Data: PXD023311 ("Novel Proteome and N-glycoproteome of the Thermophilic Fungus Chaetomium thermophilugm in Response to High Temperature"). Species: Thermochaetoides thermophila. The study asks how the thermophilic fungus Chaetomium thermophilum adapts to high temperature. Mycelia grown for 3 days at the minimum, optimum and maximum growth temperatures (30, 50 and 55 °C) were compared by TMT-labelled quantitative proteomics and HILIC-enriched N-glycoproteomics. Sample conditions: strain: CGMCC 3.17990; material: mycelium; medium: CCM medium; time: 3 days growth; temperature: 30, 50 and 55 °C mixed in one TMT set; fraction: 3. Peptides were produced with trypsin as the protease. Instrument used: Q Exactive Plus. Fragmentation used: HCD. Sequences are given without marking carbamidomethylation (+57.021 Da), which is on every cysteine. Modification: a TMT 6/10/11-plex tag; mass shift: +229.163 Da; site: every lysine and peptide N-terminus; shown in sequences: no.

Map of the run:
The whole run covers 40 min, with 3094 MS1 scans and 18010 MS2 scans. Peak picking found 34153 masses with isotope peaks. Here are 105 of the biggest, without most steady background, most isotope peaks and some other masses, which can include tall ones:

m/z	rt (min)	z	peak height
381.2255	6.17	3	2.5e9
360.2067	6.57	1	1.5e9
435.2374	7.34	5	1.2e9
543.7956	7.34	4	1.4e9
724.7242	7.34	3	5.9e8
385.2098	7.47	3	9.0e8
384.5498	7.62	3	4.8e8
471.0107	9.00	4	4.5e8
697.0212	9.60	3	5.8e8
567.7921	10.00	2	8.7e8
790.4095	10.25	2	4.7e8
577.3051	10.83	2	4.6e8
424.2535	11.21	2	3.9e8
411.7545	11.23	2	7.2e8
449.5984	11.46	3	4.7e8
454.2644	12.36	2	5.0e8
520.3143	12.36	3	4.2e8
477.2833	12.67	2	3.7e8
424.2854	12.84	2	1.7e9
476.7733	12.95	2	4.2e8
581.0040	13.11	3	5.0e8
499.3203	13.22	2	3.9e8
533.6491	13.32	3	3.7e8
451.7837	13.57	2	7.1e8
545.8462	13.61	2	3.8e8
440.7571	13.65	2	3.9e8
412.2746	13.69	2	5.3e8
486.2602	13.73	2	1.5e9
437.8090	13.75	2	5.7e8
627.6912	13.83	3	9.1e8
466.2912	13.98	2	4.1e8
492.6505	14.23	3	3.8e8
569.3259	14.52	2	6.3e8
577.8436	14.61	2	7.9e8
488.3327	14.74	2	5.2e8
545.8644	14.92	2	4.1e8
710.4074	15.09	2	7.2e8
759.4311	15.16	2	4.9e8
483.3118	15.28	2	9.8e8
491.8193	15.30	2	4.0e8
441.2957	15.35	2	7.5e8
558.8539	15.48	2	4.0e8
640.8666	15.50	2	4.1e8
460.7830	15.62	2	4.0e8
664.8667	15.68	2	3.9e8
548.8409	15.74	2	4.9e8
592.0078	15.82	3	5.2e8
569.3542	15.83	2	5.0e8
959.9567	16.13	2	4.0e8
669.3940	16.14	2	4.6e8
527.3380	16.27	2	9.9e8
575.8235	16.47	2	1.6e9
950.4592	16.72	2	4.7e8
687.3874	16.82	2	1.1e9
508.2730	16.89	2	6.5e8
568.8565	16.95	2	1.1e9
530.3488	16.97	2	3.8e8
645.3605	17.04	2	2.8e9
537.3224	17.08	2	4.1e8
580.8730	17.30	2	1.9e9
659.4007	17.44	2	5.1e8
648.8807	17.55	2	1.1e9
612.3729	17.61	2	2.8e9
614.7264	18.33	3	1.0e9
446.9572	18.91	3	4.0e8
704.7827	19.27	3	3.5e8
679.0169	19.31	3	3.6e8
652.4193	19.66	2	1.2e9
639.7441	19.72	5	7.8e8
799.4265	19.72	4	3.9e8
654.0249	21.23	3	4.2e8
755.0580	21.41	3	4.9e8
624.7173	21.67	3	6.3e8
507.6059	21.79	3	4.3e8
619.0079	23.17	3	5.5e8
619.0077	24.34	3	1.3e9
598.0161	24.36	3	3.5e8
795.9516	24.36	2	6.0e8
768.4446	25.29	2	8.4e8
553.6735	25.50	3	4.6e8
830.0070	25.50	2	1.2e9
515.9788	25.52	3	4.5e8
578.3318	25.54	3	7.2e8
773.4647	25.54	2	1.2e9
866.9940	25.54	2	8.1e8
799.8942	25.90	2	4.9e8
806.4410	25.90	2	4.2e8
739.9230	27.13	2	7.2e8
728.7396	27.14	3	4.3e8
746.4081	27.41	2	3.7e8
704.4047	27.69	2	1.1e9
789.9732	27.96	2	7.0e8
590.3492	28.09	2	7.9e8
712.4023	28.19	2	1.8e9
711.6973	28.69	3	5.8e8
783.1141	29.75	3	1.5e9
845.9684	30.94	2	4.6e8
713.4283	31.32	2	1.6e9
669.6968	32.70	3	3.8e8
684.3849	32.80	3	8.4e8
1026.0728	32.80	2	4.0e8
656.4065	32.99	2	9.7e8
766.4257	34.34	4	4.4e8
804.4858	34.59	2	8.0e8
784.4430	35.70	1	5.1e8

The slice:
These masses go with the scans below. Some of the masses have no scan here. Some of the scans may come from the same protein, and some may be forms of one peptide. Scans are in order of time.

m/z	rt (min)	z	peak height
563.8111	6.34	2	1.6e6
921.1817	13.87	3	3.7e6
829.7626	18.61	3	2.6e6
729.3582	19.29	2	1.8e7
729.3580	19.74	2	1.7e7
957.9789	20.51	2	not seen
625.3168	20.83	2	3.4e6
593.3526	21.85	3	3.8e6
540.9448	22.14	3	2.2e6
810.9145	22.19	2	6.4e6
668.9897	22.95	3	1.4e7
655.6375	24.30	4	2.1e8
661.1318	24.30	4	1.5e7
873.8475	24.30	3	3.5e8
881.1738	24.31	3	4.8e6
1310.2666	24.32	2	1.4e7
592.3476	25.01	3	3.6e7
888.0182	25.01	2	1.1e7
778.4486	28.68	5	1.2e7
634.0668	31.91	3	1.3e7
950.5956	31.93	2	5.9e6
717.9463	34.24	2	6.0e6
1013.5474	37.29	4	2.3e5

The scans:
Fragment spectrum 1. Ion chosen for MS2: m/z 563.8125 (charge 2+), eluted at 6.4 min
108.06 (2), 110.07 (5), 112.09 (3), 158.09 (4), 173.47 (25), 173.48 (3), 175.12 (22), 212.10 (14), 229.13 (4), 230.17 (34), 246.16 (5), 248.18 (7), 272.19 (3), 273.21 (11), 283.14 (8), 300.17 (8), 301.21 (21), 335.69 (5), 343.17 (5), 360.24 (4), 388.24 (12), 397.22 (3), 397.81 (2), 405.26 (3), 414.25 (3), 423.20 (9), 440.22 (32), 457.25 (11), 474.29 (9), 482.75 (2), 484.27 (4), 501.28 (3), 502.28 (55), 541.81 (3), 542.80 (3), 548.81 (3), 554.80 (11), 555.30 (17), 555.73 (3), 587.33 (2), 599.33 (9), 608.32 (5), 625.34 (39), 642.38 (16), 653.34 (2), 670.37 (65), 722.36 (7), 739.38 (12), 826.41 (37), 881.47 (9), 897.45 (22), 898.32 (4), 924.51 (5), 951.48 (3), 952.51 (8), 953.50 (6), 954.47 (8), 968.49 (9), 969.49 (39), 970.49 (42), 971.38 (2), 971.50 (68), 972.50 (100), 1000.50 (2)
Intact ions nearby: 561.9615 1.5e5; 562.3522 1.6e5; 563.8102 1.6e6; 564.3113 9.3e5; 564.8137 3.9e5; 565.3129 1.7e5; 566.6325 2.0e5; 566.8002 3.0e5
Proposed peptide: ASNPAPNAR
Assignment confidence: 99%
Peak labels: R-NH3 immonium (112.09); y1-NH3 (158.09); y1 (175.12); int NP (212.10); y4++ (229.13); whole tag (230.17); y2 (246.16); a1 (273.21); int NPA (283.14); b1 (301.21); y3-NH3 (343.17); a2 (360.24); b2 (388.24); y4-NH3 (440.22); y4 (457.25); a3 (474.29); b3-H2O (484.27); b3 (502.28); precursor-H2O++ (554.80); precursor-NH3++ (555.30); b4 (599.33); y6-NH3 (608.32); y6 (625.34); a5 (642.38); b5-NH3 (653.34); b5 (670.37); y7-NH3 (722.36); y7 (739.38); y8 (826.41); b7 (881.47); a8 (924.51); b8 (952.51)

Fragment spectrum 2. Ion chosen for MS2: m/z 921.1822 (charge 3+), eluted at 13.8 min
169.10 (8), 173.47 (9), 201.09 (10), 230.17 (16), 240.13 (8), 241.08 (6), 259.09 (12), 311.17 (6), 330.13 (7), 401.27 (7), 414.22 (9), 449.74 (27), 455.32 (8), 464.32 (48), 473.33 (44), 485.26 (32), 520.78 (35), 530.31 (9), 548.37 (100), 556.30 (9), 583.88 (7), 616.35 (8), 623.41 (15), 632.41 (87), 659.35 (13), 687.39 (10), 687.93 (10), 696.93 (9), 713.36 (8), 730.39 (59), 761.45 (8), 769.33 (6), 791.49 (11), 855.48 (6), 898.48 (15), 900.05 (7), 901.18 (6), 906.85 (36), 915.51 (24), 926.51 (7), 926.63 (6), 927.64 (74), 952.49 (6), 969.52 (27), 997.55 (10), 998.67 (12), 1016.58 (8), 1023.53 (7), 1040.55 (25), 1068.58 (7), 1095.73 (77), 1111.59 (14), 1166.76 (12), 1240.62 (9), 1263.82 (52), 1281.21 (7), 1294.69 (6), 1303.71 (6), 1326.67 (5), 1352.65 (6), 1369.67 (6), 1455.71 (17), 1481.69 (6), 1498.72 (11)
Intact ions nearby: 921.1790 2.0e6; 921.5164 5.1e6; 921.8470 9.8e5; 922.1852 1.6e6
Proposed peptide: not identified

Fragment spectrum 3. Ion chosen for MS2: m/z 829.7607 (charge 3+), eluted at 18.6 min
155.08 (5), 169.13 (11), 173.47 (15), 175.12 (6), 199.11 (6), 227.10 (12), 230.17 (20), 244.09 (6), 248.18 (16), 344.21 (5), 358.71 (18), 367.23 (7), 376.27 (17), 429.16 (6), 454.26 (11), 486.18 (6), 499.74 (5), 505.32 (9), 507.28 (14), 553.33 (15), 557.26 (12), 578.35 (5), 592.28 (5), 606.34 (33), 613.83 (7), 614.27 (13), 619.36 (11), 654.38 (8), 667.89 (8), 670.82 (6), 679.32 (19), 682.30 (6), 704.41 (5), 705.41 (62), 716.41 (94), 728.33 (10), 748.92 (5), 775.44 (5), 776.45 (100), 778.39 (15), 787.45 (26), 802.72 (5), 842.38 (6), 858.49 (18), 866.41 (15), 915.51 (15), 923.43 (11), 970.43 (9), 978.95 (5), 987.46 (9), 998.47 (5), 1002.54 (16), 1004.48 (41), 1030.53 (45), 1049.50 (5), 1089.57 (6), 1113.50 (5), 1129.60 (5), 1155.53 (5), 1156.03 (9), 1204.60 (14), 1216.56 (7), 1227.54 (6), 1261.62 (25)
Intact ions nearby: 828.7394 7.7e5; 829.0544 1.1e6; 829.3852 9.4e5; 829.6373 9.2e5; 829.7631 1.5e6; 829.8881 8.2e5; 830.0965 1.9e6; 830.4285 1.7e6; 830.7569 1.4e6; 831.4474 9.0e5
Proposed peptide: NYVVAPESDGPVN[+0.9840]GAAPNEK
Assignment confidence: 99%
Peak labels: int GP (155.08); int PE-CO (199.11); int PE (227.10); whole tag (230.17); int NE (244.09); b1 (344.21); y4++ (358.71); y1 (376.27); int PESD (429.16); int PESDG (486.18); y2 (505.32); b2 (507.28); a3 (578.35); b3 (606.34); y10++ (613.83); y3 (619.36); b4 (705.41); y4 (716.41); b5 (776.45); y5 (787.45); y6 (858.49); y7 (915.51); b7 (1002.54); y8 (1030.53); b8 (1089.57); y9 (1129.60); b9 (1204.60); b10 (1261.62)

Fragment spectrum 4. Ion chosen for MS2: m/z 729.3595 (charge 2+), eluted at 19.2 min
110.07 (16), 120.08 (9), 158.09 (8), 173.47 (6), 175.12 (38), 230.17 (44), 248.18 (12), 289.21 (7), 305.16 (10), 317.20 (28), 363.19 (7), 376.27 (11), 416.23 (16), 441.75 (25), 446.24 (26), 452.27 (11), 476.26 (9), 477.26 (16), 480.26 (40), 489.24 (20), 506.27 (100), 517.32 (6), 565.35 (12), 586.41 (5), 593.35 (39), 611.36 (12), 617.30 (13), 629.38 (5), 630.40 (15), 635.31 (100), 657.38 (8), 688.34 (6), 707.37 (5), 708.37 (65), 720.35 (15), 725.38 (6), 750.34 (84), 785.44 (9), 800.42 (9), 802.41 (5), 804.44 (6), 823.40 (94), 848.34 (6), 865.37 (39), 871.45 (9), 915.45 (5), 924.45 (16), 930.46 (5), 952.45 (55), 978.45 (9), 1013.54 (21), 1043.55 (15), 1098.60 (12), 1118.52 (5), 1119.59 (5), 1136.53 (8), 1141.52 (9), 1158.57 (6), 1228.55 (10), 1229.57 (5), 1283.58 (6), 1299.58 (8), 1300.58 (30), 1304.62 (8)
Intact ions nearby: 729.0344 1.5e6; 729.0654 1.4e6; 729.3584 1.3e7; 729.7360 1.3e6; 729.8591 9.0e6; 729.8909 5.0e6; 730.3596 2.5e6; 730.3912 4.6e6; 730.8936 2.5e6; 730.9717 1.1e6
Proposed peptide: SYIN[+0.9840]DEPSFR
Assignment confidence: 99%
Peak labels: F immonium (120.08); y1-NH3 (158.09); y1 (175.12); whole tag (230.17); a1 (289.21); y2-NH3 (305.16); b1 (317.20); a2 (452.27); b2 (480.26); y4-NH3 (489.24); y4 (506.27); a3 (565.35); b3 (593.35); y5-H2O (617.30); y5 (635.31); b4 (708.37); precursor-H2O++ (720.35); y6 (750.34); b5 (823.40); y7-NH3 (848.34); y7 (865.37); a6 (924.45); b6 (952.45); y8 (978.45); b8-H2O (1118.52); b8 (1136.53); y9 (1141.52)

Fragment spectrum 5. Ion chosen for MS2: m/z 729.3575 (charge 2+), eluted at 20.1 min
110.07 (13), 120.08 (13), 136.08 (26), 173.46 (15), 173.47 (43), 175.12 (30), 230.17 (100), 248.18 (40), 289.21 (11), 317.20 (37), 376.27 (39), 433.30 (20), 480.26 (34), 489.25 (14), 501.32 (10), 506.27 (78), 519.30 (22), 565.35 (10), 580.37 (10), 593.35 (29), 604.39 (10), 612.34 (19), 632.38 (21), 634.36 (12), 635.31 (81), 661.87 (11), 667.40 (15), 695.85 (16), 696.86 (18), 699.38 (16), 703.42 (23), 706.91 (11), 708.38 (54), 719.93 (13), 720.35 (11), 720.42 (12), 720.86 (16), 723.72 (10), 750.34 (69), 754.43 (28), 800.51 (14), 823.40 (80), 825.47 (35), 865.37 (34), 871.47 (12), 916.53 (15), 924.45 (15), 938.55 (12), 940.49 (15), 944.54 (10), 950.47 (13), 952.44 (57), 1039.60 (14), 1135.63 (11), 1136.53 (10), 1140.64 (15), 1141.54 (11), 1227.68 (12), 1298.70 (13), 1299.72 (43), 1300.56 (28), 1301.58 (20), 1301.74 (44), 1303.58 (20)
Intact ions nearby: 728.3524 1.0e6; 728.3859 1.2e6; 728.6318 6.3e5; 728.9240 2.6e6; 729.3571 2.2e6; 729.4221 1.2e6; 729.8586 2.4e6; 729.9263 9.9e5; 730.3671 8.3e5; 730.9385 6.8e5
The same precursor as scan 4. Recurring here: that scan's b5, b6, b8, y1, y4, y5, y6 and y7.
Proposed peptide: SYIN[+0.9840]DEPSFR
Assignment confidence: 99%
Peak labels: F immonium (120.08); Y immonium (136.08); y1 (175.12); whole tag (230.17); a1 (289.21); b1 (317.20); b2 (480.26); y4-NH3 (489.25); y4 (506.27); a3 (565.35); b3 (593.35); y5 (635.31); b4 (708.38); precursor-H2O++ (720.35); precursor-H2O++ 13C (720.86); y6 (750.34); b5 (823.40); y7 (865.37); a6 (924.45); b6 (952.44); b8 (1136.53)

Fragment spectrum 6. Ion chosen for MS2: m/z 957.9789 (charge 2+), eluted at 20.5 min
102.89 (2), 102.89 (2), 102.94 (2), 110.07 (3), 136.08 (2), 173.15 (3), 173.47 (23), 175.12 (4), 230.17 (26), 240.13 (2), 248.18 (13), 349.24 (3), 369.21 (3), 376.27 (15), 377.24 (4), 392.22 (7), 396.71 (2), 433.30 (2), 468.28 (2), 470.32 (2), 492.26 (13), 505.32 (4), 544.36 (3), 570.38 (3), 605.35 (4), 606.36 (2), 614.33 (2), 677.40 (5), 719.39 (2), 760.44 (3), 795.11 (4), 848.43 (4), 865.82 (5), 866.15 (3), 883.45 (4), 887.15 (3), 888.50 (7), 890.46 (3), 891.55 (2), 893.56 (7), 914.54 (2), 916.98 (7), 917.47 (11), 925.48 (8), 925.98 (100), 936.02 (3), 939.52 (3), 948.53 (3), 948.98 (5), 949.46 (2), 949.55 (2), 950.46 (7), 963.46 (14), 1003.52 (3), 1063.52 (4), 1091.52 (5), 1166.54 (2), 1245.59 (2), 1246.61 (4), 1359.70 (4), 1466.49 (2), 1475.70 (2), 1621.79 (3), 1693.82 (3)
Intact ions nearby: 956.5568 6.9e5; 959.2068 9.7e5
Proposed peptide: FDLNEDQM[+15.9949]ATEK
Assignment confidence: 99%
Peak labels: whole tag (230.17); a1 (349.24); y1 (376.27); b1 (377.24); b2 (492.26); y2 (505.32); b3 (605.35); y3 (606.36); y4 (677.40); b4 (719.39); y5-CH4SO (760.44); b5 (848.43); y6-CH4SO (888.50); precursor-CH4SO++ (925.98); precursor-H2O++ (948.98); precursor-NH3++ (949.46); b6 (963.46); y7-CH4SO (1003.52); a7 (1063.52); b7 (1091.52); b9-CH4SO (1245.59); y9-CH4SO (1246.61); y10-CH4SO (1359.70)

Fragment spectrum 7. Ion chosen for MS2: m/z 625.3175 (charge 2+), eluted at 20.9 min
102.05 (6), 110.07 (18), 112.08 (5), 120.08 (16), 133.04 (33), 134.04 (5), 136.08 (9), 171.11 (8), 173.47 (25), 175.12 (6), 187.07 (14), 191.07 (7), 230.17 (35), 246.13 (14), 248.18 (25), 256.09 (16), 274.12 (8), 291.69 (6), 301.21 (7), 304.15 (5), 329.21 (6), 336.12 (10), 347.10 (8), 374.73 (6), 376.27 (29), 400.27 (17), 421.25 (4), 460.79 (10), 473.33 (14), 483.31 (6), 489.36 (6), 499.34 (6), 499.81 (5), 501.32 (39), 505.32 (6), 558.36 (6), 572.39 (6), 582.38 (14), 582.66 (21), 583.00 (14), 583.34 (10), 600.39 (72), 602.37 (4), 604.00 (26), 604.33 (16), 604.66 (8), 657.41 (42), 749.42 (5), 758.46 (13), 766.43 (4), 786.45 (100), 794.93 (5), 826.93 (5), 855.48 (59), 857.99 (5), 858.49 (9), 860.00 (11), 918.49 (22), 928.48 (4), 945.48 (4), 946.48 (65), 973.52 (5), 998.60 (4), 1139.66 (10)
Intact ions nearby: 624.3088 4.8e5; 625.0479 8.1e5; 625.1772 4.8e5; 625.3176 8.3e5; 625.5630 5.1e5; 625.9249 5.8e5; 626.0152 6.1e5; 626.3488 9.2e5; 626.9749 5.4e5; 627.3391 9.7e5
Proposed peptide: AVTVGECLGD
Assignment confidence: 99%
Peak labels: E immonium (102.05); C(cam) immonium (133.04); y1 (134.04); y2 (191.07); whole tag (230.17); b1 (301.21); y3 (304.15); int GEC (347.10); b2 (400.27); a3 (473.33); b3-H2O (483.31); b3 (501.32); a4 (572.39); b4-H2O (582.38); b4 (600.39); b5 (657.41); a6 (758.46); b6 (786.45); a7 (918.49); b7-H2O (928.48); b7 (946.48)

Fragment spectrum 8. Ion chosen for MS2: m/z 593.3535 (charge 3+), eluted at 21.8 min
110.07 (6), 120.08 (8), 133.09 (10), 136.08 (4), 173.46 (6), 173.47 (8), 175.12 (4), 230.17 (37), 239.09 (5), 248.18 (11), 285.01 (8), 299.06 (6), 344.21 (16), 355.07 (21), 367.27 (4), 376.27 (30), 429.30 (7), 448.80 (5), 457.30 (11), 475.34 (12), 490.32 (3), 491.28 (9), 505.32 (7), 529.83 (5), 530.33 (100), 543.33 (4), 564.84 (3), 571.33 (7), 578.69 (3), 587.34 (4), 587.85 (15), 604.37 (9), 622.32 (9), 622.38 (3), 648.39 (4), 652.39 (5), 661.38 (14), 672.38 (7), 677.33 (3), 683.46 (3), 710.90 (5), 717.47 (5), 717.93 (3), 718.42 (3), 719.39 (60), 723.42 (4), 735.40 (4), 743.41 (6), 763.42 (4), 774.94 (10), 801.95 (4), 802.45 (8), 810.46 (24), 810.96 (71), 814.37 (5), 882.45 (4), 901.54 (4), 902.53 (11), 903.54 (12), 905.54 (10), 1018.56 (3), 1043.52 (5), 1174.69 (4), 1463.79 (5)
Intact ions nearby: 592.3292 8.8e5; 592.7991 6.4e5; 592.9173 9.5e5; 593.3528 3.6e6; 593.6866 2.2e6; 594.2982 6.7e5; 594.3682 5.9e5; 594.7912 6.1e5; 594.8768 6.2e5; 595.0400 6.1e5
Proposed peptide: NIFN[+0.9840]YYKK
Assignment confidence: 99%
Peak labels: F immonium (120.08); Y immonium (136.08); whole tag (230.17); b1 (344.21); y2++ (367.27); y1 (376.27); a2 (429.30); y3++ (448.80); b2 (457.30); y4++ (530.33); y5++ (587.85); b3 (604.37); y6++ (661.38); y7++ (717.93); b4 (719.39); b5 (882.45); y5 (1174.69)

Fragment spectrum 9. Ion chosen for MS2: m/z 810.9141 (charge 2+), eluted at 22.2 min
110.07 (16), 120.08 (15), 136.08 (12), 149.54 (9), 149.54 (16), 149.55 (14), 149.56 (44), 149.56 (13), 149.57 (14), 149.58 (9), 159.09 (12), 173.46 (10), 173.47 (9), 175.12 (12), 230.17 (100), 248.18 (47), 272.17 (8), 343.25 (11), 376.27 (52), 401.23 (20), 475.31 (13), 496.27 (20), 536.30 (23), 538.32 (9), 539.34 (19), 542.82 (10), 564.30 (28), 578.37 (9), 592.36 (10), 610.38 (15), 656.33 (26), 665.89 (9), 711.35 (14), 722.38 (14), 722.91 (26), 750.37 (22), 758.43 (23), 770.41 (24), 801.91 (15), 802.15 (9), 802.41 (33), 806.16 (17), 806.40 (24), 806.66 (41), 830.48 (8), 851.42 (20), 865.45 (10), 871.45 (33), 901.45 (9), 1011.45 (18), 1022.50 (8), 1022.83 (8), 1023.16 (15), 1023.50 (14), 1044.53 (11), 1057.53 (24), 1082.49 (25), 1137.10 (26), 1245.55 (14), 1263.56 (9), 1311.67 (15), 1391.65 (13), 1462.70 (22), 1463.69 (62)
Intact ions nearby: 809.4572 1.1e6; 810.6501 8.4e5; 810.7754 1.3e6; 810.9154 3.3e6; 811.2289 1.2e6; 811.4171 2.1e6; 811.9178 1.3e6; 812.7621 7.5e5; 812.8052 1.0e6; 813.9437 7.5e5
Proposed peptide: GNYWTCAYK
Assignment confidence: 99%
Peak labels: Y immonium (136.08); W immonium (159.09); whole tag (230.17); y1 (376.27); b2 (401.23); a3 (536.30); y2 (539.34); b3 (564.30); y3 (610.38); a4 (722.38); b4 (750.37); y4 (770.41); precursor-H2O++ (801.91); precursor-NH3++ (802.41); b5 (851.42); y5 (871.45); b6 (1011.45); y6 (1057.53); b7 (1082.49); b8 (1245.55)

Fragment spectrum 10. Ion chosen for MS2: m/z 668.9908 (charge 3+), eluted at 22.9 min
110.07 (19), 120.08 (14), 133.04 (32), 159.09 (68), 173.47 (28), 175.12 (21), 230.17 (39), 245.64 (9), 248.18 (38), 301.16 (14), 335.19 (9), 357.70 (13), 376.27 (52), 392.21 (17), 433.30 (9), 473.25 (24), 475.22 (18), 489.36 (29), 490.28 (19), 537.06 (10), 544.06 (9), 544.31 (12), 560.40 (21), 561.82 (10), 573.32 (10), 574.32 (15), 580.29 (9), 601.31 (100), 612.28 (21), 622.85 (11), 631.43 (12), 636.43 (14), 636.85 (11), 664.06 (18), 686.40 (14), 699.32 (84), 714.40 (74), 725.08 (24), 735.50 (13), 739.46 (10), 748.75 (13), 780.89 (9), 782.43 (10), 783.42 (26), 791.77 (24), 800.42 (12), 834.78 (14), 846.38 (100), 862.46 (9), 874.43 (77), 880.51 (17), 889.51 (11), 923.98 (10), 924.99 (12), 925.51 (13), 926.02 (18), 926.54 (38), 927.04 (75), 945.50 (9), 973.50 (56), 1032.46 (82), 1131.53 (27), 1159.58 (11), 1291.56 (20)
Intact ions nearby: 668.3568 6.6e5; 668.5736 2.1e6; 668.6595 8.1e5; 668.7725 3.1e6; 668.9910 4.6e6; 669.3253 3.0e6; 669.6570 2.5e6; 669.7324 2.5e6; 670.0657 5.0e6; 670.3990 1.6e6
Proposed peptide: DQQICVWFSHNGER
Assignment confidence: 99%
Peak labels: H immonium (110.07); F immonium (120.08); C(cam) immonium (133.04); W immonium (159.09); y1 (175.12); whole tag (230.17); b2 (473.25); y4 (475.22); a3 (573.32); b3 (601.31); y5 (612.28); y6 (699.32); b4 (714.40); y7 (846.38); b5 (874.43); a6 (945.50); b6 (973.50); y8 (1032.46); y9 (1131.53); b7 (1159.58); y10 (1291.56)

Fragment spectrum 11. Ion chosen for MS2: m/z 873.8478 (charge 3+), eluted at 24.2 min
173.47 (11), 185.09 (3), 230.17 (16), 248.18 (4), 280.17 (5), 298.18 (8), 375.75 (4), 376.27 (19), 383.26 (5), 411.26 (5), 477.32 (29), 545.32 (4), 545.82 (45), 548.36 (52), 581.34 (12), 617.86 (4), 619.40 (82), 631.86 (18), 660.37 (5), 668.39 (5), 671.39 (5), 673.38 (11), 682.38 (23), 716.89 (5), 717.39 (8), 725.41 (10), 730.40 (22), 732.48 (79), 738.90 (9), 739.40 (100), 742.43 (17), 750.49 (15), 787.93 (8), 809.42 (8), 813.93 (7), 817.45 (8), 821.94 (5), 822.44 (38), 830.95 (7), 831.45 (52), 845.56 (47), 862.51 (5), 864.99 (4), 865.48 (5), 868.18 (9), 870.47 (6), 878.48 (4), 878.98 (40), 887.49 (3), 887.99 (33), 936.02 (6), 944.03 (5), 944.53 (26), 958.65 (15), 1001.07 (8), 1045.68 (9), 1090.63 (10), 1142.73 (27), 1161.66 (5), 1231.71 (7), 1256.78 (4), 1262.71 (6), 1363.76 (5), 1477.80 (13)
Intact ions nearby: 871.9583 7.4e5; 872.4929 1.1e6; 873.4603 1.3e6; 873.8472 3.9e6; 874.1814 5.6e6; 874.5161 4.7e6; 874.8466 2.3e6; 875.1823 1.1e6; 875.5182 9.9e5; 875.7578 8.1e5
Proposed peptide: YKPQDATTNPSLILAATK
Assignment confidence: 99%
Peak labels: int PS (185.09); whole tag (230.17); int PSL-H2O (280.17); int PSL (298.18); b2++ (375.75); y1 (376.27); int PSLI (411.26); y2 (477.32); b5++ (545.82); y3 (548.36); b6++ (581.34); y4 (619.40); b7++ (631.86); b8-H2O++ (673.38); b8++ (682.38); b9-H2O++ (730.40); y5 (732.48); b9++ (739.40); b2 (750.49); b10++ (787.93); b11-H2O++ (822.44); b11++ (831.45); y6 (845.56); precursor-NH3+++ (868.18); y15-NH3++ (878.48); b12-H2O++ (878.98); b12++ (887.99); b13-NH3++ (936.02); b13++ (944.53); y7 (958.65); b14++ (1001.07); y8 (1045.68); b5 (1090.63); y9 (1142.73); b6 (1161.66); y10 (1256.78); b7 (1262.71); b8 (1363.76); b9 (1477.80)

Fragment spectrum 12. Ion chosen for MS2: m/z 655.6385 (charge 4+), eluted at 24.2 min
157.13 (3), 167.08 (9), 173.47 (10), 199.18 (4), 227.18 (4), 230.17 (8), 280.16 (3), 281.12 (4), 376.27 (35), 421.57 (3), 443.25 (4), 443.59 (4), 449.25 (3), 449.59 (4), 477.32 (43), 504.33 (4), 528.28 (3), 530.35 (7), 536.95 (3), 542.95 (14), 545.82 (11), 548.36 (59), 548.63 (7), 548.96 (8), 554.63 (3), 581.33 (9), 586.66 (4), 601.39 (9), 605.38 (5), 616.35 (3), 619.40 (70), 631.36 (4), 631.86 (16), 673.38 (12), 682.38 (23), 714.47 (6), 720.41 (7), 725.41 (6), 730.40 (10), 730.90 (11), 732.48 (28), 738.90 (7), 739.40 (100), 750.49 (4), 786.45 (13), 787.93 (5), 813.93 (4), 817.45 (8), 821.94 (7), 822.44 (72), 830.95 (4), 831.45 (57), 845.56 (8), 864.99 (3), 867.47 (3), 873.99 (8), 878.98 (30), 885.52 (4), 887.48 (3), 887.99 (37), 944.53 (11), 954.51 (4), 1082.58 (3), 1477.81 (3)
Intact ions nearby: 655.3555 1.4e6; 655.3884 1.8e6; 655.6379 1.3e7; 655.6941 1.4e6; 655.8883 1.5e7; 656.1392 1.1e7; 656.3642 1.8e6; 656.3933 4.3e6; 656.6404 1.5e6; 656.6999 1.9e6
The same neutral mass as scan 11, at another charge and at about the same time. Shared peaks include scan 11's b12++, b13++, y1, y2, y3, y4, y5 and y6.
Proposed peptide: YKPQDATTNPSLILAATK
Assignment confidence: 99%
Peak labels: int LI-CO (199.18); int LI (227.18); whole tag (230.17); y1 (376.27); y2 (477.32); y3-H2O (530.35); b5++ (545.82); y3 (548.36); b6++ (581.33); y4-H2O (601.39); y4 (619.40); b7++ (631.86); b8-H2O++ (673.38); b8++ (682.38); y5-H2O (714.47); b9-H2O++ (730.40); b9-H2O++ 13C (730.90); y5 (732.48); b9++ (739.40); b2 (750.49); b10++ (787.93); b11-H2O++ (822.44); b11++ (831.45); y6 (845.56); b12-H2O++ (878.98); b12++ (887.99); b13++ (944.53); b9 (1477.81)
Apparently also in the isolation window: EGVTLGVGASFDTQK, charge 3, m/z 656.37; its peaks: y2 (504.33); y3 (605.38); b4 (616.35); y4 (720.41); b6 (786.45); y5 (867.47); b7 (885.52); y6 (954.51)

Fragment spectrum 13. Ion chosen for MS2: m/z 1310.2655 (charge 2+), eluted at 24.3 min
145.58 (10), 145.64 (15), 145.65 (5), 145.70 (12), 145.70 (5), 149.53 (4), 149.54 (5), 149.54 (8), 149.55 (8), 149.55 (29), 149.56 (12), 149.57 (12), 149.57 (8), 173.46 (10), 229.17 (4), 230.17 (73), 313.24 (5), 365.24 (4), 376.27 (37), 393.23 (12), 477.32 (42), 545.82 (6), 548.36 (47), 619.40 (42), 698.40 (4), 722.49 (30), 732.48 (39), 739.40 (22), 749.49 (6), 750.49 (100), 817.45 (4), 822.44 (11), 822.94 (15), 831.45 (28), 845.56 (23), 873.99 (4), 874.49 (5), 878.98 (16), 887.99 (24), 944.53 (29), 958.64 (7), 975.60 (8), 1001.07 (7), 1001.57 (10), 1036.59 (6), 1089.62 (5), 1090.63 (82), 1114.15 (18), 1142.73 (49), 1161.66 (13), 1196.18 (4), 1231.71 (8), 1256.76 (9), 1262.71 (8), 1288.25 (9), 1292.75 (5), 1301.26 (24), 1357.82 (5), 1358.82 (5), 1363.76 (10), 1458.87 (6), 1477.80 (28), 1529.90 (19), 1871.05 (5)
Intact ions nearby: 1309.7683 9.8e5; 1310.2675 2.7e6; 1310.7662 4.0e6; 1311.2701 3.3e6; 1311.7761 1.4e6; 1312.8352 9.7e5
Same neutral mass as scan 11, at another charge and at about the same time. Shared peaks include that scan's y2, y3, y4, y5, y6, y7, y9 and y10.
Proposed peptide: YKPQDATTNPSLILAATK
Assignment confidence: 99%
Peak labels: whole tag (230.17); a1 (365.24); y1 (376.27); b1 (393.23); y2 (477.32); y3 (548.36); y4 (619.40); int KPQD (698.40); a2 (722.49); y5 (732.48); b9++ (739.40); b2 (750.49); b11-H2O++ (822.44); b11-NH3++ (822.94); b11++ (831.45); y6 (845.56); b12-H2O++ (878.98); b12++ (887.99); b13++ (944.53); y7 (958.64); b4 (975.60); b14++ (1001.07); b14++ 13C (1001.57); b15++ (1036.59); b5 (1090.63); y17++ (1114.15); y9 (1142.73); b6 (1161.66); y10 (1256.76); b7 (1262.71); precursor-H2O++ (1301.26); y11 (1357.82); y11 13C (1358.82); b8 (1363.76); y12 (1458.87); b9 (1477.80); y13 (1529.90)

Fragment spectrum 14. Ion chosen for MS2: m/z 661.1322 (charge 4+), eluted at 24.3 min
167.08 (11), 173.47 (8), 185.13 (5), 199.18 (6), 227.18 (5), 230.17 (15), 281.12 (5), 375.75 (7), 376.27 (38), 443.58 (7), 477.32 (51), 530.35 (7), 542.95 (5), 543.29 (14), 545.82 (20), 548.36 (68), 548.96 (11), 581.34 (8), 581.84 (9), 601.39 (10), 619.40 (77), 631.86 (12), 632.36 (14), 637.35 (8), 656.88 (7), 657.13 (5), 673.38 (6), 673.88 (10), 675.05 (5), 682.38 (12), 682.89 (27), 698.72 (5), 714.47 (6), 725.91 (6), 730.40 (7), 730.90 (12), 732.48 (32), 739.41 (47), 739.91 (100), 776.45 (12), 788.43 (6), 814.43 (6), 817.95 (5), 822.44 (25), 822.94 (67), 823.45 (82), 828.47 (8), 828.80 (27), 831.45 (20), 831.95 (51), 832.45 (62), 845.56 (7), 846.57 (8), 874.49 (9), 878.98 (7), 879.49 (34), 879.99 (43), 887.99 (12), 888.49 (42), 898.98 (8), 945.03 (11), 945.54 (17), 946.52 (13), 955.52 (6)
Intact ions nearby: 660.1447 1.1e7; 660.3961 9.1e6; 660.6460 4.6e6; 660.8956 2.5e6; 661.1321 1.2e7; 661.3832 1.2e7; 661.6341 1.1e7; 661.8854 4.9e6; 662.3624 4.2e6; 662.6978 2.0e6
Proposed peptide: unidentified

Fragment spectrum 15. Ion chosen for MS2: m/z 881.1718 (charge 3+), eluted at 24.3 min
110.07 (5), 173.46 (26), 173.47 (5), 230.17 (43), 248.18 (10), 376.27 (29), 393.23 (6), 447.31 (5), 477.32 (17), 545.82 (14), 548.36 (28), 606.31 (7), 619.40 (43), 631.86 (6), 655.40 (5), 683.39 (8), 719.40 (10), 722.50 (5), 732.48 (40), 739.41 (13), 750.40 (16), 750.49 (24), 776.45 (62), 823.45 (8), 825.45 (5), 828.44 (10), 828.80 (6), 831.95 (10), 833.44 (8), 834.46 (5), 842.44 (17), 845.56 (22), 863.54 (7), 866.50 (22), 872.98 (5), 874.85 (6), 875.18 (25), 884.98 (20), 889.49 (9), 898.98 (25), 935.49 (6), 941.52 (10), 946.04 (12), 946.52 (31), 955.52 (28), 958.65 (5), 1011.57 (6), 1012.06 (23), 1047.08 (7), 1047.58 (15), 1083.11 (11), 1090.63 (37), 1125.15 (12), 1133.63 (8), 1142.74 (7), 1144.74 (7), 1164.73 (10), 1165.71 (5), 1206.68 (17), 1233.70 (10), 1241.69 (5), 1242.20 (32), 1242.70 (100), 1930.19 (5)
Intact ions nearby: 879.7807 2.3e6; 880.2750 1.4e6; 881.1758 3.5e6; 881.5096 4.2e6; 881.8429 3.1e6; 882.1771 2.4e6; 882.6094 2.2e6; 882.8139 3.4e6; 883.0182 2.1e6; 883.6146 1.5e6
Proposed peptide: no reliable match

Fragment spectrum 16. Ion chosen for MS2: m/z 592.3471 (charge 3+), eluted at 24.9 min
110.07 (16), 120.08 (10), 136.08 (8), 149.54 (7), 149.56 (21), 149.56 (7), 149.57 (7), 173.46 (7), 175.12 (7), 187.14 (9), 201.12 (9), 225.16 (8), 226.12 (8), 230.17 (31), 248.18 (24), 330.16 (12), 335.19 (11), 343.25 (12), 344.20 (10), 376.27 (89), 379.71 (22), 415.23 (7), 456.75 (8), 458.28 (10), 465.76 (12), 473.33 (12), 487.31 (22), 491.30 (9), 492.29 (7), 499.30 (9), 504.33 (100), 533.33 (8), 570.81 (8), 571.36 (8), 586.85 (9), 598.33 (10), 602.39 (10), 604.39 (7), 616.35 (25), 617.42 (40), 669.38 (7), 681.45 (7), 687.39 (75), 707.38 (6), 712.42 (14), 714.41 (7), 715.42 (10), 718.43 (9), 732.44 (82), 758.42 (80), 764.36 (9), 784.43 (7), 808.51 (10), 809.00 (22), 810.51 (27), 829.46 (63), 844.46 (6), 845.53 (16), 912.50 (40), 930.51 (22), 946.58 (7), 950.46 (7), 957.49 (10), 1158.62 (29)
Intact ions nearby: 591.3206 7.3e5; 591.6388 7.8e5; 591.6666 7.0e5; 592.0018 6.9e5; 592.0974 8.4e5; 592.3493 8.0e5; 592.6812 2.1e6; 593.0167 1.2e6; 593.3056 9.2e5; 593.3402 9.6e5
Proposed peptide: LDASAAATLDIQK
Assignment confidence: 99%
Peak labels: whole tag (230.17); int TLD (330.16); b1 (343.25); y1 (376.27); b2 (458.28); y2-NH3 (487.31); y2 (504.33); b4 (616.35); y3 (617.42); b5-H2O (669.38); b5 (687.39); y4-NH3 (715.42); y4 (732.44); b6 (758.42); b7 (829.46); y5 (845.53); b8-H2O (912.50); b8 (930.51); y6 (946.58); b10 (1158.62)

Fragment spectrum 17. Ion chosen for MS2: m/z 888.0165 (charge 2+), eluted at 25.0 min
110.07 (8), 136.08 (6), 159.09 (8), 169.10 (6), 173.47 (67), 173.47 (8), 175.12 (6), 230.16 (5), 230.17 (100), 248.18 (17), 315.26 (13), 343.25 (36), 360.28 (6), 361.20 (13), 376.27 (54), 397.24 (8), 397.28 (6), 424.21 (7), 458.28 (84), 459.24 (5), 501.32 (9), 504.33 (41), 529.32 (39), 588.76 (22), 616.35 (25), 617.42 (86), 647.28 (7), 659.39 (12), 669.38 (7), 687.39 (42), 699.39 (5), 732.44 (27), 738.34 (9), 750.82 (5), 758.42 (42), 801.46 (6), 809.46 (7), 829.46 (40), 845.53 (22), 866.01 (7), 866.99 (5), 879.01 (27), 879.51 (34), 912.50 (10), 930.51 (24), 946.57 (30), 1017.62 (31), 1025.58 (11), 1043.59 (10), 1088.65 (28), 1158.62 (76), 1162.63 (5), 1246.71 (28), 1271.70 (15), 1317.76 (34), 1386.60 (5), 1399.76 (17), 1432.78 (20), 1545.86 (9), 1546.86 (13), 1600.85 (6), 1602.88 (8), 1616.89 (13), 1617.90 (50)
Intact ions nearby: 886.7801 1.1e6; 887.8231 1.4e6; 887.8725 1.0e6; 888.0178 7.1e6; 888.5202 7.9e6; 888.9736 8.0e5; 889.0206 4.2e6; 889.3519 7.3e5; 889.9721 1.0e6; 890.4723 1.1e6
The same neutral mass as scan 16, in a different charge state and at about the same time. Recurring here: scan 16's b8, b10, y1, y2, y3, y4, y5 and y6.
Proposed peptide: LDASAAATLDIQK
Assignment confidence: 99%
Peak labels: whole tag (230.17); a1 (315.26); b1 (343.25); y1 (376.27); b2 (458.28); a3 (501.32); y2 (504.33); b3 (529.32); b4 (616.35); y3 (617.42); a5 (659.39); b5-H2O (669.38); b5 (687.39); y4 (732.44); b6 (758.42); a7 (801.46); b7 (829.46); y5 (845.53); precursor-H2O++ (879.01); precursor-H2O++ 13C (879.51); b8-H2O (912.50); b8 (930.51); y6 (946.57); y7 (1017.62); b9-H2O (1025.58); b9 (1043.59); y8 (1088.65); b10 (1158.62); y10 (1246.71); b11 (1271.70); y11 (1317.76); b12 (1399.76); y12 (1432.78)

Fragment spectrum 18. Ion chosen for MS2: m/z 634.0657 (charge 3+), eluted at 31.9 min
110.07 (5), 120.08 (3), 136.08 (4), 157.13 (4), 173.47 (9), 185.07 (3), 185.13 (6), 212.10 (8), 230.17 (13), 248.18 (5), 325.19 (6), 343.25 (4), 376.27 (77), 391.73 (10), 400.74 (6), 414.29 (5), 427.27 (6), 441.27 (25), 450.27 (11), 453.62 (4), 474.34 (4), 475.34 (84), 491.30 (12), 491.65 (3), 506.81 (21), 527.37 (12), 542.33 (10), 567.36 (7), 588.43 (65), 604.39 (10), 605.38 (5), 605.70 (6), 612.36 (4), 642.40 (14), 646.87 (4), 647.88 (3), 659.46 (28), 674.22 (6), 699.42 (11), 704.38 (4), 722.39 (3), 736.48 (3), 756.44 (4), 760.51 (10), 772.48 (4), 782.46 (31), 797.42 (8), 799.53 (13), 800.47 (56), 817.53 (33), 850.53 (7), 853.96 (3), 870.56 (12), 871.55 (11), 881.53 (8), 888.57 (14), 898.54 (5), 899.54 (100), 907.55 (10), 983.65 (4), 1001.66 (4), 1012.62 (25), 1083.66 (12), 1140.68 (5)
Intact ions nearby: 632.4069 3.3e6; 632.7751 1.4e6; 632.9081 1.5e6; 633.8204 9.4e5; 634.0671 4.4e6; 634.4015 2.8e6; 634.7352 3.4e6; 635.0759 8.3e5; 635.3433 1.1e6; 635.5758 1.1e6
Proposed peptide: LALN[+0.9840]GTVLAGTALVK
Assignment confidence: 99%
Peak labels: int AL-CO (157.13); int AL (185.13); whole tag (230.17); b1 (343.25); y1 (376.27); b2 (414.29); y2 (475.34); b3 (527.37); y3 (588.43); b4 (642.40); y4 (659.46); b5 (699.42); y5 (760.51); a6 (772.48); b6-H2O (782.46); y6-H2O (799.53); b6 (800.47); y6 (817.53); y7-H2O (870.56); y7-NH3 (871.55); b7-H2O (881.53); y7 (888.57); b7 (899.54); y8-H2O (983.65); y8 (1001.66); b8 (1012.62); b9 (1083.66); b10 (1140.68)

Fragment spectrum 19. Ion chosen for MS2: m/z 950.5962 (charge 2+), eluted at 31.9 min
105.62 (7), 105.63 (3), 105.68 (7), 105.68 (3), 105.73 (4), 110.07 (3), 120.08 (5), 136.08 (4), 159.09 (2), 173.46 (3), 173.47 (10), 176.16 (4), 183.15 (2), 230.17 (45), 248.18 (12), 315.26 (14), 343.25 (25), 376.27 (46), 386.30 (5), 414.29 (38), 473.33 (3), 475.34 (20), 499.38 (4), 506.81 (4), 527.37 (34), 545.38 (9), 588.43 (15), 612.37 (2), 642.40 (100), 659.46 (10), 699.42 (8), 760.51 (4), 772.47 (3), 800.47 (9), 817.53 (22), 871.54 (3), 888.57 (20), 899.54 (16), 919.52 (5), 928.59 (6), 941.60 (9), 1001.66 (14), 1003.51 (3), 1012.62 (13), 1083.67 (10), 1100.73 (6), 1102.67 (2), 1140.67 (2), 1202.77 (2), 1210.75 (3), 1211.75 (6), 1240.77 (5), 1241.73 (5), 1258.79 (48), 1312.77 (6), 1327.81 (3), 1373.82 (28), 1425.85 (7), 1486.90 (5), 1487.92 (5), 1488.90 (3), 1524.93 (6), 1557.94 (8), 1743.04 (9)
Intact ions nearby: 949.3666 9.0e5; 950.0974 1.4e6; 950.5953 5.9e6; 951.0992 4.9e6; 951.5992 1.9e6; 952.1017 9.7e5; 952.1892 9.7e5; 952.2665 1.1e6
Same neutral mass as scan 18, in a different charge state and at about the same time. Shared peaks include scan 18's y1, y2, y3, y4, y5, y6, y7 and y8.
Proposed peptide: LALN[+0.9840]GTVLAGTALVK
Assignment confidence: 99%
Peak labels: whole tag (230.17); a1 (315.26); b1 (343.25); y1 (376.27); a2 (386.30); b2 (414.29); y2 (475.34); a3 (499.38); b3 (527.37); y3 (588.43); b4 (642.40); y4 (659.46); b5 (699.42); y5 (760.51); a6 (772.47); b6 (800.47); y6 (817.53); y7-NH3 (871.54); y7 (888.57); b7 (899.54); precursor-H2O++ (941.60); y8 (1001.66); b8 (1012.62); b9 (1083.67); y9 (1100.73); y11-H2O (1240.77); b11 (1241.73); y11 (1258.79); b12 (1312.77); y12 (1373.82); b13 (1425.85); y13 (1486.90); y13 13C (1487.92); b14 (1524.93); y14 (1557.94)

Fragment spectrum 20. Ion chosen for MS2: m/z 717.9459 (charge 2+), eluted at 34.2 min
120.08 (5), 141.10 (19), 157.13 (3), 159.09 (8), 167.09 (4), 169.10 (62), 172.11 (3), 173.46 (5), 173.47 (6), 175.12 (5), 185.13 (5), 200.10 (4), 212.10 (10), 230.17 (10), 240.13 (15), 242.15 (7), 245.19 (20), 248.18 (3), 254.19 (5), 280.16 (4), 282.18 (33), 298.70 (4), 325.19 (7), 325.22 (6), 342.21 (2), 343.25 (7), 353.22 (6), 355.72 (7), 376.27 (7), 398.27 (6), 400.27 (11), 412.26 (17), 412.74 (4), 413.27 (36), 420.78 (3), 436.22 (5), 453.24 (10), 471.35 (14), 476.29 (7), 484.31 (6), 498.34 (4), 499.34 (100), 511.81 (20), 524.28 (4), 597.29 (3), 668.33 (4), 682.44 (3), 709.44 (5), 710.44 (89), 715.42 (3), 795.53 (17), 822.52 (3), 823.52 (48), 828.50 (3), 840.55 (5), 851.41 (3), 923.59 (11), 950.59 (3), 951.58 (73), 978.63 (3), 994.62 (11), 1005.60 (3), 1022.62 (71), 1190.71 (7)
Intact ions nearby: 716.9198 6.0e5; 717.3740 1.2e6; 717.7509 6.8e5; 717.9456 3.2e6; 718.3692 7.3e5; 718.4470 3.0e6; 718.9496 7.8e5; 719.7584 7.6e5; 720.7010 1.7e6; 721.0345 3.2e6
Proposed peptide: IGVPNIQAPALL
Assignment confidence: 99%
Peak labels: int AP-CO (141.10); int AL-CO (157.13); int AP (169.10); int QA-CO (172.11); int AL (185.13); int QA (200.10); int PN (212.10); whole tag (230.17); int APA (240.13); int IQ (242.15); y2 (245.19); int PAL (282.18); int PNI (325.19); b1 (343.25); int APAL (353.22); b2 (400.27); y4 (413.27); int PNIQ (453.24); a3 (471.35); y5 (484.31); b3 (499.34); int PNIQA (524.28); a5 (682.44); precursor-NH3++ (709.44); b5 (710.44); a6 (795.53); b6 (823.52); a7 (923.59); b7 (951.58); a8 (994.62); b8-NH3 (1005.60); b8 (1022.62); b10 (1190.71)

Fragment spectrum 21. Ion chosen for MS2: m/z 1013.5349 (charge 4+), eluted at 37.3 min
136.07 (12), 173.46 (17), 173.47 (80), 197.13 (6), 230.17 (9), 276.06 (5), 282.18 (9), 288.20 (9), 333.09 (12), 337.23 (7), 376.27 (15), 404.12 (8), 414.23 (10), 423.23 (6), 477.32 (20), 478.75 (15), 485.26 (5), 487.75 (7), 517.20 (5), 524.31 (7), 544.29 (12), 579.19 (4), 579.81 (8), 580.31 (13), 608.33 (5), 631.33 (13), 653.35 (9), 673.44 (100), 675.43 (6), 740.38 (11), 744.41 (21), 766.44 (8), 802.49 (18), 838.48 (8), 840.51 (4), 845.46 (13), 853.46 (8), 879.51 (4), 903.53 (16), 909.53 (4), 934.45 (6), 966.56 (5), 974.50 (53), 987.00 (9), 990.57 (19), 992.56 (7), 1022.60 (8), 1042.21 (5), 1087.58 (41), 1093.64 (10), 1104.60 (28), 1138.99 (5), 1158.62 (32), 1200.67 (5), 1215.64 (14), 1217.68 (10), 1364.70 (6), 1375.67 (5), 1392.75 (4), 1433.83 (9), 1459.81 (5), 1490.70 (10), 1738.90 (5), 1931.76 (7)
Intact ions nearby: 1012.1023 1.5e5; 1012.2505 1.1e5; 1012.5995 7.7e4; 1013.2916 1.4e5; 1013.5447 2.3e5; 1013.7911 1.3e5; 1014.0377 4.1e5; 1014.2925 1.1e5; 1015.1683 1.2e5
Proposed peptide: NTGEITELAGCDYLTISPALLEELLNSTEPVTK picked at isotope +1
Assignment confidence: 99%
Peak labels: Y immonium (136.07); int PV (197.13); whole tag (230.17); int CD (276.06); int PAL (282.18); int GCD (333.09); y4++ (337.23); y1 (376.27); int AGCD (404.12); y2 (477.32); b3-NH3 (485.26); int PALLE (524.31); y8-NH3++ (544.29); b4 (631.33); int PALLEE (653.35); y4 (673.44); b5 (744.41); y5 (802.49); b6 (845.46); y6 (903.53); b7 (974.50); y7 (990.57); b8 (1087.58); y8 (1104.60); b9 (1158.62); y9-NH3 (1200.67); b10 (1215.64); y9 (1217.68); b11 (1375.67); y11 (1459.81); b12 (1490.70)

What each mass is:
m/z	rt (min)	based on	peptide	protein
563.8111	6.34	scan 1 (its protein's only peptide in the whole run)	ASNPAPNAR	Putative GTP binding protein (G0SEW3) (rests on one peptide)
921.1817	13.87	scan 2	unknown	-
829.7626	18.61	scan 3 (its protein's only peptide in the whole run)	NYVVAPESDGPVN[+0.9840]GAAPNEK	Phosphatidylethanolamine N-methyltransferase (G0S5W0) (rests on one peptide)
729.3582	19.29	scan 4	SYIN[+0.9840]DEPSFR	Transaldolase (G0S1F6)
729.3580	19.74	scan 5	SYIN[+0.9840]DEPSFR	Transaldolase (G0S1F6)
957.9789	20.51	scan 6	FDLNEDQM[+15.9949]ATEK	Transaldolase (G0S1F6)
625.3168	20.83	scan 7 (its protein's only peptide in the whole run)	AVTVGECLGD	Deacetylase-like protein (G0S5B8) (rests on one peptide)
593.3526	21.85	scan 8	NIFN[+0.9840]YYKK	Transaldolase (G0S1F6)
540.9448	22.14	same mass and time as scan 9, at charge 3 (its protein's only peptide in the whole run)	GNYWTCAYK	Uncharacterized protein (G0RZQ7) (rests on one peptide)
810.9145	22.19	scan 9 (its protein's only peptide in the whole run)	GNYWTCAYK	Uncharacterized protein (G0RZQ7) (rests on one peptide)
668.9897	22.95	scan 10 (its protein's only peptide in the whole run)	DQQICVWFSHNGER	TIF34 (rests on one peptide)
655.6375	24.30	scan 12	YKPQDATTNPSLILAATK	Transaldolase (G0S1F6)
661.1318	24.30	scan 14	unknown	-
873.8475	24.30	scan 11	YKPQDATTNPSLILAATK	Transaldolase (G0S1F6)
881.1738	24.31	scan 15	unknown	-
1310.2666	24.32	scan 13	YKPQDATTNPSLILAATK	Transaldolase (G0S1F6)
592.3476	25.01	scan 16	LDASAAATLDIQK	Transaldolase (G0S1F6)
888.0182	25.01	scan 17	LDASAAATLDIQK	Transaldolase (G0S1F6)
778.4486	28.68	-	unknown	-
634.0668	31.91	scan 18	LALN[+0.9840]GTVLAGTALVK	SCS3
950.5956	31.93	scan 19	LALN[+0.9840]GTVLAGTALVK	SCS3
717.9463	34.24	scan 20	IGVPNIQAPALL	SCS3
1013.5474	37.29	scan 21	NTGEITELAGCDYLTISPALLEELLNSTEPVTK picked at isotope +1	Transaldolase (G0S1F6)

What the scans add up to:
- Scans 4, 5, 6, 8, 11, 12, 13, 16, 17 and 21: 6 peptides of Transaldolase (CTHT_0013420, G0S1F6, Chaetomium thermophilum). These scans cover residues 28-45, 205-212, 226-258, 260-272 and 274-295 of its 321 residues.
- Scans 18, 19 and 20: 2 peptides of Acyl-coenzyme A diphosphatase SCS3 (SCS3, G0S3N1, Chaetomium thermophilum). These scans cover residues 623-637 and 659-670 of its 670 residues.